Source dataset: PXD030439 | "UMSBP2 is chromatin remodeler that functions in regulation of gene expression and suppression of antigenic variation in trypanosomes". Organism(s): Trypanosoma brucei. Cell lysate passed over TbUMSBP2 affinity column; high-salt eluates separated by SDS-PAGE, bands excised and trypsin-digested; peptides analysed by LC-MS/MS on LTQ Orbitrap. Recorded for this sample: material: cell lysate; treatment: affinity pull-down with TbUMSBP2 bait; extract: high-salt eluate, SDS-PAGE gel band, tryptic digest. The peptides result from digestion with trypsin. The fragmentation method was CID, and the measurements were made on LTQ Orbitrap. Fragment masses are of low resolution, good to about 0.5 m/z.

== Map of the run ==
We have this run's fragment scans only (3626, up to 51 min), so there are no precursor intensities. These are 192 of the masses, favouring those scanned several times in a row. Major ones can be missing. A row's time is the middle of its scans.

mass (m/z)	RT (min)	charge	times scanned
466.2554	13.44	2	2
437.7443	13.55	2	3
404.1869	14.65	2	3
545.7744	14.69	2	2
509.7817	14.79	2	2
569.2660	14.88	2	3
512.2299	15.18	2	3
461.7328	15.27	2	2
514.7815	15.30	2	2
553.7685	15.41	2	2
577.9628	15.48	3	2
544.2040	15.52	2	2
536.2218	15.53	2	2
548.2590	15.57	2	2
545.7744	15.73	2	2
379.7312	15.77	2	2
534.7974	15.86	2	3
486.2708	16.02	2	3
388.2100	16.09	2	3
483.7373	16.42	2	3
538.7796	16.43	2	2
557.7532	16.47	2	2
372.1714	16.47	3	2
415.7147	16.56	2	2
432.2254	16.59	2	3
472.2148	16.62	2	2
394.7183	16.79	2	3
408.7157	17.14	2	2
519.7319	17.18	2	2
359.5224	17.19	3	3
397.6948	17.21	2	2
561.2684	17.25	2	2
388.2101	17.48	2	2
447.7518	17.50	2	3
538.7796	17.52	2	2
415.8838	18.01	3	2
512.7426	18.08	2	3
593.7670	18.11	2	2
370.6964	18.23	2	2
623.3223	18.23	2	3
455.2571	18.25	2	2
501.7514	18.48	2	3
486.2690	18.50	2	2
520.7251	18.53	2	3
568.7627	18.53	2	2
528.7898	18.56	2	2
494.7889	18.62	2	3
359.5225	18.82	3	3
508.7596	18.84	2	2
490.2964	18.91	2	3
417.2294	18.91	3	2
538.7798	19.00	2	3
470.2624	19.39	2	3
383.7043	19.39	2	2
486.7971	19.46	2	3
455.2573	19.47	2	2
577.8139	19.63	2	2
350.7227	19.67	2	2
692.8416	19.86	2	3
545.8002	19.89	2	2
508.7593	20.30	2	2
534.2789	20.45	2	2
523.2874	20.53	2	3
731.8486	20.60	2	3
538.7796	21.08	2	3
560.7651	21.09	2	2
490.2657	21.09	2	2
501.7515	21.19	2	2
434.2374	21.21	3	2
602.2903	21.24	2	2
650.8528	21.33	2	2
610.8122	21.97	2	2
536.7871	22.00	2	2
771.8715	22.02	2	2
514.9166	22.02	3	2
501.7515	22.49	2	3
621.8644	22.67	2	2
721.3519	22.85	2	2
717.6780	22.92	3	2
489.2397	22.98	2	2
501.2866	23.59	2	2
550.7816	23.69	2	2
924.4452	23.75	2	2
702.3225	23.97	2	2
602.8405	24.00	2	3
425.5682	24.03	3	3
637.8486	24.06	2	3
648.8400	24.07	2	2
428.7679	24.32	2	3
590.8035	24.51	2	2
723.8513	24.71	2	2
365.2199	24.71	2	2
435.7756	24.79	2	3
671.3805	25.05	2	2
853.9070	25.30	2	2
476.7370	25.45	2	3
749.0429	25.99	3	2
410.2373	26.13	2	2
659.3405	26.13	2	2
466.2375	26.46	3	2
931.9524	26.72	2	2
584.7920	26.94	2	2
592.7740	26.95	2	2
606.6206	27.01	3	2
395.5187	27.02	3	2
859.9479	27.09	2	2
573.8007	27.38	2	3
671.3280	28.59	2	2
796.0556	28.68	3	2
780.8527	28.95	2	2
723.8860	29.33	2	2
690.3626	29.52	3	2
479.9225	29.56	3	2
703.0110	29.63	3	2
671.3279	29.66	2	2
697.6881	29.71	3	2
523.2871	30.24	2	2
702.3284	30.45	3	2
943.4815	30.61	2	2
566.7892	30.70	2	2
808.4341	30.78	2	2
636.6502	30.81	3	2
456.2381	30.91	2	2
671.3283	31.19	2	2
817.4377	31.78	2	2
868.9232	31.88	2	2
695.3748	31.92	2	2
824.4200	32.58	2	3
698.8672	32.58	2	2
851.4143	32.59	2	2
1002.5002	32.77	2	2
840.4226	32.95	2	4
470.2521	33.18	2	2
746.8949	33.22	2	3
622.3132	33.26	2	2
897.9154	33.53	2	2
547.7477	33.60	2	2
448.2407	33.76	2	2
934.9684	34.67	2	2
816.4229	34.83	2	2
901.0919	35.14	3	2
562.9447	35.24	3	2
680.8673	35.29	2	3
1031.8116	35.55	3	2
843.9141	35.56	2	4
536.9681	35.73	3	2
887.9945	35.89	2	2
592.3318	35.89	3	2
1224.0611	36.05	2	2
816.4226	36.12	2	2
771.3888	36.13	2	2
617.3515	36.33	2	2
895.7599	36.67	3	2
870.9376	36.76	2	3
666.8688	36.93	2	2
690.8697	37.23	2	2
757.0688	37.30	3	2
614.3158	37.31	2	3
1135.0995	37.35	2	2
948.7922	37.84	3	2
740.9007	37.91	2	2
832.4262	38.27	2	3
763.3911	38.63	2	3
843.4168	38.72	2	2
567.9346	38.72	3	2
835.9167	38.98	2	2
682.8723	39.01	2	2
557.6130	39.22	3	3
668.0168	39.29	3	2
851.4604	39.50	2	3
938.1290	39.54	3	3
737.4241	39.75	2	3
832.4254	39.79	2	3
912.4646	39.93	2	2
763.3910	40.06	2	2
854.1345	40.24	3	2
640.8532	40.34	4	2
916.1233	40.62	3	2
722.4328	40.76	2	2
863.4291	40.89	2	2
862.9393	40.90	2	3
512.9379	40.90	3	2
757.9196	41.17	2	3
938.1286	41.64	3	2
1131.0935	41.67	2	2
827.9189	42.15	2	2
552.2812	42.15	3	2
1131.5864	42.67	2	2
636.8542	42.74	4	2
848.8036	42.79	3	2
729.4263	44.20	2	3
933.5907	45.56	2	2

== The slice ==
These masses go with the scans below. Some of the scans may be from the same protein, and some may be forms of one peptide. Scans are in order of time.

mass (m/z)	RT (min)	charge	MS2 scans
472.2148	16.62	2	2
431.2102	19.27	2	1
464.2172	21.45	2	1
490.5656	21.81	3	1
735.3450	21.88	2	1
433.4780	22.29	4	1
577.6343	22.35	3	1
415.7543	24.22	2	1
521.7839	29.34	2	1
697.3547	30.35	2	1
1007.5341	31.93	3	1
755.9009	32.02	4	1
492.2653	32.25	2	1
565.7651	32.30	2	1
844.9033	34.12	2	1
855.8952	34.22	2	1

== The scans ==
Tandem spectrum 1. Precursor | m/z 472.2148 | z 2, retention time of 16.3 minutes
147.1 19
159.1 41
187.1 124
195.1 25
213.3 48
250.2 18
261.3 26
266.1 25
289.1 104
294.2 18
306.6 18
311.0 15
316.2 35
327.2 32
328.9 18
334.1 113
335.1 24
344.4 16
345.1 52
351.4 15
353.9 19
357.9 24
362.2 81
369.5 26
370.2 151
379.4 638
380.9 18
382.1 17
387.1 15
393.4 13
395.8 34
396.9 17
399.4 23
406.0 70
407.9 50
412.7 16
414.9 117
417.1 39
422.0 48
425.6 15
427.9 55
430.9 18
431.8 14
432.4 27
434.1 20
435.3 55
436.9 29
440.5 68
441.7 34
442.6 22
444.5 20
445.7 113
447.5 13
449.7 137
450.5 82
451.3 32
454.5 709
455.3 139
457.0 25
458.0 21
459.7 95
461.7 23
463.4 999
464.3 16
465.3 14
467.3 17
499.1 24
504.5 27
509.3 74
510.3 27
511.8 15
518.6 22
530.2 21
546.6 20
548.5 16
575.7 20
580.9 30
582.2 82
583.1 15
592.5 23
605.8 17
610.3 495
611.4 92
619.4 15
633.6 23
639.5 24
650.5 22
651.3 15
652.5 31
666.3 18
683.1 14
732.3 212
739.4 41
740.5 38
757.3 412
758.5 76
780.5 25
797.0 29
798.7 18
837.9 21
Fragment annotation:
  261.3 y_2
  362.2 y_3
  509.3 y_4
  610.3 y_5
  757.3 y_6
  379.4 y_6++
  414.9 y_7++
  187.1 b_2
  334.1 b_3
  582.2 b_5
  739.4 y_6-H2O
  370.2 y_6-H2O++
  316.2 b_3-H2O
  417.1 b_4-H2O
  159.1 a_2
  463.4 precursor-H2O++
  510.3 y_4 13C
  583.1 b_5 13C
  611.4 y_5 13C
  758.5 y_6 13C
Leading candidate: DAFTM[Oxidation]TNK, firm, 99%

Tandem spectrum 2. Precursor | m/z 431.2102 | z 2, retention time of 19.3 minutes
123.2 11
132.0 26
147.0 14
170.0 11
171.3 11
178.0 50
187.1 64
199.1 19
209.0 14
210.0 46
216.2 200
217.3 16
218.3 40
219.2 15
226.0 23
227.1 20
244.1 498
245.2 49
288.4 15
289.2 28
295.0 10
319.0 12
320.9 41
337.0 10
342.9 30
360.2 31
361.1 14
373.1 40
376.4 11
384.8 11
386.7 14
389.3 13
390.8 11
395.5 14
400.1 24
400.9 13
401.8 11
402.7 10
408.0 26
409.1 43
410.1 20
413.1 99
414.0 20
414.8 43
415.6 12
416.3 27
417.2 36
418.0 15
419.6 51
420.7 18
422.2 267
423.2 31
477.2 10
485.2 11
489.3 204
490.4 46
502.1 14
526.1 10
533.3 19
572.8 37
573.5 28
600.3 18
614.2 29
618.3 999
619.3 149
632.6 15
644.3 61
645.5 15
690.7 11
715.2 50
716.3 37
Fragment annotation:
  218.3 y_2
  289.2 y_3
  360.2 y_4
  489.3 y_5
  618.3 y_6
  244.1 b_2
  373.1 b_3
  644.3 b_6
  715.2 b_7
  226.0 b_2-H2O
  216.2 a_2
  422.2 precursor-H2O++
  490.4 y_5 13C
  619.3 y_6 13C
Leading candidate: GWEEAAAK, firm, 99%

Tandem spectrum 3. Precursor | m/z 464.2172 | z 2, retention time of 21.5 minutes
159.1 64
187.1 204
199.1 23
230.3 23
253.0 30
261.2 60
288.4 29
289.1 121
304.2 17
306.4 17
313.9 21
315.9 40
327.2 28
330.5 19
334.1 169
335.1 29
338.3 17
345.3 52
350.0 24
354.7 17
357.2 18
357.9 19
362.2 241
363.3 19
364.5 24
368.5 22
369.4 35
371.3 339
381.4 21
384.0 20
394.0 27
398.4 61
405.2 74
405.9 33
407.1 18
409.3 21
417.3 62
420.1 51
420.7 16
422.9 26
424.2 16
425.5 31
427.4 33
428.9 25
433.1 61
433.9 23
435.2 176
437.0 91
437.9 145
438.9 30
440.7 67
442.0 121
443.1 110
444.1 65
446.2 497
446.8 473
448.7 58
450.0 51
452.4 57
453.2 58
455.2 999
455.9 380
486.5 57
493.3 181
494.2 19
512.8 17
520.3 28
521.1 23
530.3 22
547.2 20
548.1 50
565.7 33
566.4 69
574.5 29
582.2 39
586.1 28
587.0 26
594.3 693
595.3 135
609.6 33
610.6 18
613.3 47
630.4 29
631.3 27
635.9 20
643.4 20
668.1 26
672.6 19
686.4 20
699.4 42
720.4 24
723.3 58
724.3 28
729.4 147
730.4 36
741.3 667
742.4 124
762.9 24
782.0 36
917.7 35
Relative to scan 1, the neutral mass is about 16.00 Da lighter. Shared peaks include that scan's b_2, b_3, y_2 and y_3. Moved by the same mass, divided by the ion's charge: that scan's y_4 to 493.3, y_5 to 594.3, y_6 to 741.3, y_6++ to 371.3.
Fragment annotation:
  261.2 y_2
  362.2 y_3
  493.3 y_4
  594.3 y_5
  741.3 y_6
  371.3 y_6++
  187.1 b_2
  334.1 b_3
  435.2 b_4
  723.3 y_6-H2O
  417.3 b_4-H2O
  159.1 a_2
  455.2 precursor-H2O++
  363.3 y_3 13C
  494.2 y_4 13C
  595.3 y_5 13C
  742.4 y_6 13C
Leading candidate: DAFTMTNK, firm, 99%

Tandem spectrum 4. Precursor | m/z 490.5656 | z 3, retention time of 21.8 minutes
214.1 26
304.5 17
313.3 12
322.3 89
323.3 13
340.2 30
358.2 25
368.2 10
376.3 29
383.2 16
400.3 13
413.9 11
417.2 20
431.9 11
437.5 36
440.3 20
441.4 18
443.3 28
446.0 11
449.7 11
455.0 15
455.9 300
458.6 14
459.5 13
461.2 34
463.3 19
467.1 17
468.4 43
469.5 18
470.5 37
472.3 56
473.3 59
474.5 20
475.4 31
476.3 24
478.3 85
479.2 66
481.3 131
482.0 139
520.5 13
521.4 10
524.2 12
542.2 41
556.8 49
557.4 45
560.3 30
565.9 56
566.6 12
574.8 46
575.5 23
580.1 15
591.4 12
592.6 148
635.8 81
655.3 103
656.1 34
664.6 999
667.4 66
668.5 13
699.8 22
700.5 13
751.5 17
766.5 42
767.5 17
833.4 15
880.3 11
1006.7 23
Fragment annotation:
  322.3 y_2
  455.9 y_7++
  556.8 y_9++
  592.6 y_10++
  635.8 y_11++
  664.6 y_12++
  699.8 y_13++
  358.2 b_5
  560.3 b_7
  574.8 b_12++
  655.3 y_12-H2O++
  340.2 b_5-H2O
  542.2 b_7-H2O
  565.9 b_12-H2O++
Leading candidate: AAGSASDYRGPDFR, firm, 99%

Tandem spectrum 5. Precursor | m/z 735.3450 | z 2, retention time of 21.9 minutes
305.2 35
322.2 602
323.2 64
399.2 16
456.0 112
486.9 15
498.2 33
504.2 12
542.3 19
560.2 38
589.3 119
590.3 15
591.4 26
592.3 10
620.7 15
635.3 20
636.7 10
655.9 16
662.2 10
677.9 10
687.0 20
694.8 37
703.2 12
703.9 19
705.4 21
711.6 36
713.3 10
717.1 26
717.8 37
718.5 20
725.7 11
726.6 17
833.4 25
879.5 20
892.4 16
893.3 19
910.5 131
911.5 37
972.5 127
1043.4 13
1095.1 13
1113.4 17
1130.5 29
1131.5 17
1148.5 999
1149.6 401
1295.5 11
The same neutral mass as scan 4, at another charge and at about the same time. Shared peaks include that scan's b_7, y_2 and y_7++.
Fragment annotation:
  322.2 y_2
  591.4 y_5
  910.5 y_7
  456.0 y_7++
  560.2 b_7
  879.5 b_9
  1148.5 b_12
  305.2 y_2-NH3
  705.4 b_8-H2O
  1130.5 b_12-H2O
  592.3 y_5 13C
  911.5 y_7 13C
  1149.6 b_12 13C
Leading candidate: AAGSASDYRGPDFR, good, 90%

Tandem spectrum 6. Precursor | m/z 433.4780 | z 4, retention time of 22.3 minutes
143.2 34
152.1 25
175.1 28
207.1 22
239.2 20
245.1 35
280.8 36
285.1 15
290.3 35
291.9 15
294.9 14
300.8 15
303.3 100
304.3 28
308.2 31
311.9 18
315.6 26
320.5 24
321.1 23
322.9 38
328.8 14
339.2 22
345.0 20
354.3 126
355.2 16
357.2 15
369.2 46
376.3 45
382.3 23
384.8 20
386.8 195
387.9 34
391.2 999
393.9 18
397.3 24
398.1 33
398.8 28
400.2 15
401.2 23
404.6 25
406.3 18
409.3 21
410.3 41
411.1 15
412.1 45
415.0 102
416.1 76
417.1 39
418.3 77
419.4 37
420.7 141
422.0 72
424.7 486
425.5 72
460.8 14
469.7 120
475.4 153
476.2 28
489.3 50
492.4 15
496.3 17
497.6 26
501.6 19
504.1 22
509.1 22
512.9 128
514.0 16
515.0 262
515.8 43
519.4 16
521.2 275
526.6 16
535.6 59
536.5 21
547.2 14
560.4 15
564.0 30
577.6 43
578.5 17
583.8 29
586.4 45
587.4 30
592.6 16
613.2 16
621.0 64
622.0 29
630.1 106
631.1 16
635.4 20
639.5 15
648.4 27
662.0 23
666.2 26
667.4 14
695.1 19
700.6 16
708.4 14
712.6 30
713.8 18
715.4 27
Fragment annotation:
  175.1 y_1
  303.3 y_2
  418.3 y_3
  489.3 y_4
  354.3 y_6++
  475.4 y_13+++
  521.2 y_14+++
  308.2 b_3
  409.3 b_4
  512.9 b_10++
  415.0 b_12+++
  391.2 b_4-H2O or b_11+++
  469.7 y_8++ or y_13-H2O+++
Leading candidate: GLHTGSLKDDFAADKR, firm, 99%

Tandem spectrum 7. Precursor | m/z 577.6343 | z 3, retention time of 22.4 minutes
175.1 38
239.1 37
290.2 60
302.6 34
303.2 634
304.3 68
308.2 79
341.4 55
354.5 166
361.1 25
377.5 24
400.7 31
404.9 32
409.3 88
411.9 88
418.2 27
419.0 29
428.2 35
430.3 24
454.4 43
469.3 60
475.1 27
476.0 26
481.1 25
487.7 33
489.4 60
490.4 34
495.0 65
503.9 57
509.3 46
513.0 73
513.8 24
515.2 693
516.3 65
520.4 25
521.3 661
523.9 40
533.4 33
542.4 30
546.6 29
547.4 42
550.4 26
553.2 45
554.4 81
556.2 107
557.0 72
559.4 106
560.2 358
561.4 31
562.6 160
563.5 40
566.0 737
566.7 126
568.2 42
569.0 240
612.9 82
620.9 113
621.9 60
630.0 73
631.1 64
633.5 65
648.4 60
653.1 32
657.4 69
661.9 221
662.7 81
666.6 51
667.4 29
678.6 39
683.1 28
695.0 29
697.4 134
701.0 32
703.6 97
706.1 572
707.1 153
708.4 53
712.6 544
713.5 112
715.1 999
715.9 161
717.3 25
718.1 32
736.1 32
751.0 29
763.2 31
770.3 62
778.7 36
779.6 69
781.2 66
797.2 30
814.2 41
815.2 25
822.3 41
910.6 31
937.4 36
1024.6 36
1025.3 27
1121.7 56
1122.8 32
The same neutral mass as scan 6, at another charge and at about the same time. Recurring here: scan 6's b_3, b_4, y_1, y_2, y_3, y_4, y_6++ and y_14+++.
Fragment annotation:
  175.1 y_1
  303.2 y_2
  418.2 y_3
  489.4 y_4
  560.2 y_5
  354.5 y_6++
  411.9 y_7++
  937.4 y_8
  661.9 y_12++
  712.6 y_13++
  521.3 y_14+++
  308.2 b_3
  409.3 b_4
  553.2 b_6
  1024.6 b_10
  715.1 b_14++
  703.6 y_13-H2O++
  612.9 b_12-H2O++
  706.1 b_14-H2O++
  561.4 y_5 13C
Leading candidate: GLHTGSLKDDFAADKR, firm, 99%

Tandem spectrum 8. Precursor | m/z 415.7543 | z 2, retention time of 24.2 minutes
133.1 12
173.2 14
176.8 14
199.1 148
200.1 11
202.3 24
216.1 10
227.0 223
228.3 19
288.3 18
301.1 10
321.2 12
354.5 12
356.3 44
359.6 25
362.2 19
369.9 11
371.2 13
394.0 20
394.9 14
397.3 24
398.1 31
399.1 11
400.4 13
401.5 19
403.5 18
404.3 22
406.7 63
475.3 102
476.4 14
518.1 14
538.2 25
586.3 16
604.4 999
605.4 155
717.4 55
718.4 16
Fragment annotation:
  475.3 y_4
  604.4 y_5
  717.4 y_6
  227.0 b_2
  356.3 b_3
  199.1 a_2
  406.7 precursor-H2O++
  476.4 y_4 13C
  605.4 y_5 13C
  718.4 y_6 13C
Leading candidate: LLELNTK, fair, 75%

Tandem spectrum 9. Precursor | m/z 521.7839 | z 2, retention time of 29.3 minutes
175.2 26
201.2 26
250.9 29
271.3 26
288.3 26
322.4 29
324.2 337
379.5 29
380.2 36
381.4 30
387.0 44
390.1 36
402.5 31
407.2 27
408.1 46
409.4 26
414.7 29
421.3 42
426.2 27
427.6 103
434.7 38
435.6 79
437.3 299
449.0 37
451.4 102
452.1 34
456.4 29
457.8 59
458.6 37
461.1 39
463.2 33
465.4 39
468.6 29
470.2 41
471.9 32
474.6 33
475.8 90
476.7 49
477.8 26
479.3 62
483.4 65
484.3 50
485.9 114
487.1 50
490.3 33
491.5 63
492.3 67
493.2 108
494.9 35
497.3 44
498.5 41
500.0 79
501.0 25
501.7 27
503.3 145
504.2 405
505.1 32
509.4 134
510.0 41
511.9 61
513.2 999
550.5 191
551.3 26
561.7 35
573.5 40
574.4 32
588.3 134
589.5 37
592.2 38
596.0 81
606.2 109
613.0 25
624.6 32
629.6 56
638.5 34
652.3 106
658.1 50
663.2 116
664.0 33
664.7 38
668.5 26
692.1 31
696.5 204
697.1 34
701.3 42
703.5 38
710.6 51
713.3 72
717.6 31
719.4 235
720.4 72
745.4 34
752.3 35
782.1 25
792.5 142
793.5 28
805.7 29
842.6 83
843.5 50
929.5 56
Fragment annotation:
  324.2 y_3
  437.3 y_4
  550.5 y_5
  713.3 y_6
  842.6 y_7
  929.5 y_8
  201.2 b_2
  493.2 b_4
  606.2 b_5
  719.4 b_6
  588.3 b_5-H2O
  513.2 precursor-H2O++
  551.3 y_5 13C
  589.5 b_5-H2O 13C
  720.4 b_6 13C
  843.5 y_7 13C
Leading candidate: LSEYLLPAH, firm, 99%

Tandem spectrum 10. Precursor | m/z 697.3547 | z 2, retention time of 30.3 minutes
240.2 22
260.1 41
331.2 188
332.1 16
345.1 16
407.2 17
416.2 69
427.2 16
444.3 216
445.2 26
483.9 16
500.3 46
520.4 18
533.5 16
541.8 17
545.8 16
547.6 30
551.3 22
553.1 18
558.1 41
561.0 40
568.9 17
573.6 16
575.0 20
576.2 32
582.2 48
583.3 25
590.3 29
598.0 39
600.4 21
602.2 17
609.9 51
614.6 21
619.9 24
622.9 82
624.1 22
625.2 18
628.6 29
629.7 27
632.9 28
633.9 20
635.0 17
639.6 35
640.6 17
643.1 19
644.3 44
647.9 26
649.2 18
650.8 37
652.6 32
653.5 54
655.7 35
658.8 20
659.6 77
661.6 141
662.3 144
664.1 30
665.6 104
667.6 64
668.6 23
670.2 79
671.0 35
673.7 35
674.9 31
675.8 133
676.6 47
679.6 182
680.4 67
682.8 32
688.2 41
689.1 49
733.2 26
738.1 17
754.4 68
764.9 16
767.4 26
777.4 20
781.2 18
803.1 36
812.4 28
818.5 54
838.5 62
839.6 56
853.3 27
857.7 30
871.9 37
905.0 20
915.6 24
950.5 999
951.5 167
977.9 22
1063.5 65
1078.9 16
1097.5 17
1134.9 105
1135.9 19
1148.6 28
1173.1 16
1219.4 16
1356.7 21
Fragment annotation:
  582.2 y_4
  653.5 y_5
  754.4 y_6
  853.3 y_7
  950.5 y_8
  1063.5 y_9
  1134.9 y_10
  260.1 b_2
  331.2 b_3
  444.3 b_4
  812.4 b_8
  445.2 b_4 13C
  951.5 y_8 13C
  1135.9 y_10 13C
Leading candidate: VC[Carbamidomethyl]AIPVTAFC[Carbamidomethyl]QK, firm, 99%

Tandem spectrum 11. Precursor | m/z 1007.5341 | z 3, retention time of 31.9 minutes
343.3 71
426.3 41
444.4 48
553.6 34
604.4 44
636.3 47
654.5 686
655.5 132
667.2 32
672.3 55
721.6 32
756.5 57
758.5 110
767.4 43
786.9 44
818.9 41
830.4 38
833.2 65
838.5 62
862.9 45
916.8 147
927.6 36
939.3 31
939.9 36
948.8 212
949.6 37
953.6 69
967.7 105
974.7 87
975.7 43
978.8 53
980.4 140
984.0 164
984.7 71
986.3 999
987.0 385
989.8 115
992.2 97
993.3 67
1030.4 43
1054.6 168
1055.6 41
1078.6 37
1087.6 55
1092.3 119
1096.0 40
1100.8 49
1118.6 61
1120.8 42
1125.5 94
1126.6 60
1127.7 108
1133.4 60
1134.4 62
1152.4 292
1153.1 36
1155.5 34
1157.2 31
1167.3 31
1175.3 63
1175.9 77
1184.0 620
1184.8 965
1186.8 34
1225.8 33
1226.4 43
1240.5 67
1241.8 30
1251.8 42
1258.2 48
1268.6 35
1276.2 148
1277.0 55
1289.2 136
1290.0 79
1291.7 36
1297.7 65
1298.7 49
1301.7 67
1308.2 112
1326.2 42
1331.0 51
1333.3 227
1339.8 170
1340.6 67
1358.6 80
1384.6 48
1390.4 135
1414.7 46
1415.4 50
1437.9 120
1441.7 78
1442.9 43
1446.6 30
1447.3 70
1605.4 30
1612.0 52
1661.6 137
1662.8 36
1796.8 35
Fragment annotation:
  343.3 y_3
  444.4 y_4
  654.5 y_6
  767.4 y_7
  838.5 y_8
  967.7 y_9
  1054.6 y_10
  1125.5 y_11
  1297.7 y_13
  1441.7 y_15
  721.6 y_15++
  1661.6 y_17
  1225.8 y_24++
  1276.2 y_25++
  1390.4 y_27++
  756.5 b_7
  818.9 b_15++
  948.8 b_18++
  984.0 b_19++
  1092.3 b_21++
  1127.7 b_22++
  1184.0 b_23++
  1289.2 b_25++
  1339.8 b_26++
  426.3 y_4-H2O
  1437.9 b_28++ or y_28-H2O++
  655.5 y_6 13C
  1055.6 y_10 13C
  1126.6 y_11 13C
  1298.7 y_13 13C
  1662.8 y_17 13C
Leading candidate: KIDITGKPM[Oxidation]VM[Oxidation]IGYGSGDASEAIPITPVK, firm, 99%

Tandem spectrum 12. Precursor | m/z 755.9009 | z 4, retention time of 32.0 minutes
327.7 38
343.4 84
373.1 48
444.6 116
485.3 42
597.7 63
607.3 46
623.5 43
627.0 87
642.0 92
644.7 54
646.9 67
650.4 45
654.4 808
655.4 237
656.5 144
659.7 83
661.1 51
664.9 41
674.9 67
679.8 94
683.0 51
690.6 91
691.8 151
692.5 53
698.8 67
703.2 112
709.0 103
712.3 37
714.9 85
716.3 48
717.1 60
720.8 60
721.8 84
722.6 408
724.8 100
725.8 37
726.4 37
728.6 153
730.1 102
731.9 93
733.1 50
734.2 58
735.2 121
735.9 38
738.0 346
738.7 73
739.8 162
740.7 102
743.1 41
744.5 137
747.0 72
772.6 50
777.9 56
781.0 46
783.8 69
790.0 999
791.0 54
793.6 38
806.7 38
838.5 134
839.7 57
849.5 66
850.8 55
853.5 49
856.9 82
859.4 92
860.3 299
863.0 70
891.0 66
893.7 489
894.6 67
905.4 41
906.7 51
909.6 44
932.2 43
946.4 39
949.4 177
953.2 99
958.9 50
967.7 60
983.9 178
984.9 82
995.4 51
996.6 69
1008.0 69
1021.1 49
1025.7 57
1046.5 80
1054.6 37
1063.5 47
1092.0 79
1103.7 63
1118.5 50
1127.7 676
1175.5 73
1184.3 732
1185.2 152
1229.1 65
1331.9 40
The same neutral mass as scan 11, in a different charge state and at about the same time. Recurring here: scan 11's b_22++, b_23++, y_3, y_6, y_8, y_9, y_10 and y_15++.
Fragment annotation:
  343.4 y_3
  654.4 y_6
  838.5 y_8
  967.7 y_9
  1054.6 y_10
  721.8 y_15++
  709.0 b_13++
  891.0 b_17++
  983.9 b_19++
  1127.7 b_22++
  1184.3 b_23++
  790.0 b_23+++
  893.7 b_26+++
  728.6 b_21+++ or a_7
  655.4 y_6 13C
  839.7 y_8 13C
Leading candidate: KIDITGKPM[Oxidation]VM[Oxidation]IGYGSGDASEAIPITPVK, good, 95%

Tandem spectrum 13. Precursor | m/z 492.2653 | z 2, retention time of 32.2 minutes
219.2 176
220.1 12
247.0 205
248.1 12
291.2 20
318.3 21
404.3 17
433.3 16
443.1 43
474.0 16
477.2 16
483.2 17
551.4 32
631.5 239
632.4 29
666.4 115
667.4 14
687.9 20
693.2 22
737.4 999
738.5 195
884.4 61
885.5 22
Fragment annotation:
  291.2 y_3
  551.4 y_5
  666.4 y_6
  737.4 y_7
  884.4 y_8
  247.0 b_2
  318.3 b_3
  433.3 b_4
  693.2 b_6
  219.2 a_2
  667.4 y_6 13C
  738.5 y_7 13C
  885.5 y_8 13C
Leading candidate: VFADFLGSK, firm, 99%

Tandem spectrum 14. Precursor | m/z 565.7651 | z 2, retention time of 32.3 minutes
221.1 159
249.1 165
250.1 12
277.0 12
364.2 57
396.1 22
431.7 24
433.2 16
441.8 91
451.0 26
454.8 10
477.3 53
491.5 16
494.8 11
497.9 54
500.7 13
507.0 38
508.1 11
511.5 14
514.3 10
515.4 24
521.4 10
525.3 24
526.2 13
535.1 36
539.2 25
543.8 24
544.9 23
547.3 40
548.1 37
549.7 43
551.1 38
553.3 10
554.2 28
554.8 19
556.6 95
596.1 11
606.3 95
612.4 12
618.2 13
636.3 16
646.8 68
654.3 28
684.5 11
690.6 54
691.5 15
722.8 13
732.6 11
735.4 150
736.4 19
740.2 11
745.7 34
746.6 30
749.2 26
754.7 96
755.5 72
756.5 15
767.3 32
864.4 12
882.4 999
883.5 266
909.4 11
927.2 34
Fragment annotation:
  364.2 y_3
  477.3 y_4
  606.3 y_5
  735.4 y_6
  882.4 y_7
  441.8 y_7++
  515.4 y_8++
  249.1 b_2
  396.1 b_3
  525.3 b_4
  654.3 b_5
  767.3 b_6
  749.2 b_6-H2O
  221.1 a_2
  556.6 precursor-H2O++
  736.4 y_6 13C
  883.5 y_7 13C
Leading candidate: TFFEELC[Carbamidomethyl]GK, firm, 99%

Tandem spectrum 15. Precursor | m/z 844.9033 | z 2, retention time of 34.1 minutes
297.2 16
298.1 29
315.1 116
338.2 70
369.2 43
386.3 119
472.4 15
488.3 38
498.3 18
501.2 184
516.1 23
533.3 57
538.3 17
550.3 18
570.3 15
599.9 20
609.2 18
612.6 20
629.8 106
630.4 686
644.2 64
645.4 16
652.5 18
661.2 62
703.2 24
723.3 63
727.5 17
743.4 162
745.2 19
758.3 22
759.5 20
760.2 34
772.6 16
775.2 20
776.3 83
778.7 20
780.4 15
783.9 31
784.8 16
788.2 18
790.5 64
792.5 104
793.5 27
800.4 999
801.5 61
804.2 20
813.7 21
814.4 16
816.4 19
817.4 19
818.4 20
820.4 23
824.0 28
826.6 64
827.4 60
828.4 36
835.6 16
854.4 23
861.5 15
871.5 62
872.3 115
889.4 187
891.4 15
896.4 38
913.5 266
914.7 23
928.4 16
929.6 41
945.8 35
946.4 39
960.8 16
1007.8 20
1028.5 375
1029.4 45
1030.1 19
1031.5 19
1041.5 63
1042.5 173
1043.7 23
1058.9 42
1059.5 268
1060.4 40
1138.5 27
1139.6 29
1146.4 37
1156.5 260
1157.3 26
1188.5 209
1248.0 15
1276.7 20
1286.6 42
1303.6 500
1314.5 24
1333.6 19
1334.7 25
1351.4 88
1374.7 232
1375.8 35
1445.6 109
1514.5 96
Fragment annotation:
  338.2 y_2
  501.2 y_3
  630.4 y_4
  743.4 y_5
  800.4 y_6
  913.5 y_7
  1028.5 y_8
  1156.5 y_9
  1303.6 y_10
  1374.7 y_11
  1445.6 y_12
  723.3 y_12++
  315.1 b_3
  386.3 b_4
  533.3 b_5
  661.2 b_6
  776.3 b_7
  889.4 b_8
  946.4 b_9
  1059.5 b_10
  1188.5 b_11
  896.4 y_7-NH3
  1138.5 y_9-H2O
  1286.6 y_10-NH3
  298.1 b_3-NH3
  369.2 b_4-NH3
  516.1 b_5-NH3
  644.2 b_6-NH3
  758.3 b_7-H2O
  871.5 b_8-H2O
  872.3 b_8-NH3
  1041.5 b_10-H2O
  1042.5 b_10-NH3
  1334.7 b_12-NH3
  801.5 y_6 13C
  1029.4 y_8 13C
  1060.4 b_10 13C
  1157.3 y_9 13C
  1375.8 y_11 13C
Leading candidate: NEAAFQDIGIEYYR, firm, 99%

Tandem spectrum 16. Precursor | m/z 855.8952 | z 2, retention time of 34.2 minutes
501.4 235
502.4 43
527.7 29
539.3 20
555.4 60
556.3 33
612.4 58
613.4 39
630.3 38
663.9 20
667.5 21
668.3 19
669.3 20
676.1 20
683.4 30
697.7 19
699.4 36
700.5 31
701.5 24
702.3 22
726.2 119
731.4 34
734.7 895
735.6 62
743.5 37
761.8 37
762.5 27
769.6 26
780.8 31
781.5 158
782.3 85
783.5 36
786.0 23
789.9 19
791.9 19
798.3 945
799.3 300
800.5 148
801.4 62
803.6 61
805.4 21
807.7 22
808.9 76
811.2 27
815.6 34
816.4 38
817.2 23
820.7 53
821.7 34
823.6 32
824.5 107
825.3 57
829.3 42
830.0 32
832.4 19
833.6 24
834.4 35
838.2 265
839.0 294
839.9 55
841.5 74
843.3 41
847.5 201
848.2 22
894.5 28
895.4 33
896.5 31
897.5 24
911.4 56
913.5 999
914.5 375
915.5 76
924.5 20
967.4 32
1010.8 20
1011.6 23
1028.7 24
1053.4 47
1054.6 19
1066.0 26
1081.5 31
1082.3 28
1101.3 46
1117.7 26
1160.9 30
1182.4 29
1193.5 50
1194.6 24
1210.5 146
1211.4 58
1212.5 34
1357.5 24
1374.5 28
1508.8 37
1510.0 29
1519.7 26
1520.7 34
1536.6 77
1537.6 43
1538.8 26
Relative to scan 15, the neutral mass is about 21.98 Da heavier. Shared peaks include that scan's y_3, y_4, y_5 and y_7. Shifted by that mass: that scan's b_6 to 683.4, b_7 to 798.3, b_8 to 911.4, b_10 to 1081.5, b_11 to 1210.5.
Fragment annotation:
  501.4 y_3
  630.3 y_4
  743.5 y_5
  913.5 y_7
  683.4 b_6
  798.3 b_7
  911.4 b_8
  1081.5 b_10
  1210.5 b_11
  1536.6 b_13
  612.4 y_4-H2O
  726.2 y_5-NH3
  895.4 y_7-H2O
  781.5 b_7-NH3
  1193.5 b_11-NH3
  1519.7 b_13-NH3
  502.4 y_3 13C
  782.3 b_7-NH3 13C
  799.3 b_7 13C
  914.5 y_7 13C
  1194.6 b_11-NH3 13C
  1211.4 b_11 13C
  1537.6 b_13 13C
Leading candidate: NEAAFQDIGIEYYR and a sodium ion in place of a proton (+21.982 Da), position not fixed by the fragments, good, 90%

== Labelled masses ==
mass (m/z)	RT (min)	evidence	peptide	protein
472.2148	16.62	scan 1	DAFTM[Oxidation]TNK	Tb08.11J15.640
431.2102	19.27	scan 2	GWEEAAAK	Tb08.11J15.640
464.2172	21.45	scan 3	DAFTMTNK	Tb08.11J15.640
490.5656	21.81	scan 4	AAGSASDYRGPDFR	Tb08.11J15.640
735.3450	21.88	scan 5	AAGSASDYRGPDFR	Tb08.11J15.640
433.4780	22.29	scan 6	GLHTGSLKDDFAADKR	Tb08.11J15.640
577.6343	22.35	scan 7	GLHTGSLKDDFAADKR	Tb08.11J15.640
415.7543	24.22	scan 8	LLELNTK (uncertain)	Tb08.11J15.640, if the peptide is right
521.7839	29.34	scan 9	LSEYLLPAH	Kynurenine aminotransferase, putative (Q389E5)
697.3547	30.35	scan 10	VC[Carbamidomethyl]AIPVTAFC[Carbamidomethyl]QK	Kynurenine aminotransferase, putative (Q389E5)
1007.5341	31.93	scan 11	KIDITGKPM[Oxidation]VM[Oxidation]IGYGSGDASEAIPITPVK	Tb08.11J15.640
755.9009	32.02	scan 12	KIDITGKPM[Oxidation]VM[Oxidation]IGYGSGDASEAIPITPVK	Tb08.11J15.640
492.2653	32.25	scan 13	VFADFLGSK	Tb08.11J15.640
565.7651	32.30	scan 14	TFFEELC[Carbamidomethyl]GK	Tb08.11J15.640
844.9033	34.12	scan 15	NEAAFQDIGIEYYR	Tb08.11J15.640
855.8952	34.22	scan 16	NEAAFQDIGIEYYR + a sodium ion in place of a proton (+21.982 Da) (site open)	Tb08.11J15.640

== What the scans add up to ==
- Scans 1, 2, 3, 4, 5, 6, 7, 11, 12, 13, 14, 15 and 16: 8 peptides of Hydroxymethylglutaryl-CoA synthase (Tb08.11J15.640, Q57YL2). These scans cover residues 193-206, 302-310, 340-347, 357-365, 399-435, 455-470 and 483-496 of its 499 residues. Scan 8 may belong here too.
- Scans 9 and 10: 2 peptides of Kynurenine aminotransferase, putative (Tb10.389.1810, Q389E5). These scans cover residues 379-390 and 421-429 of its 429 residues.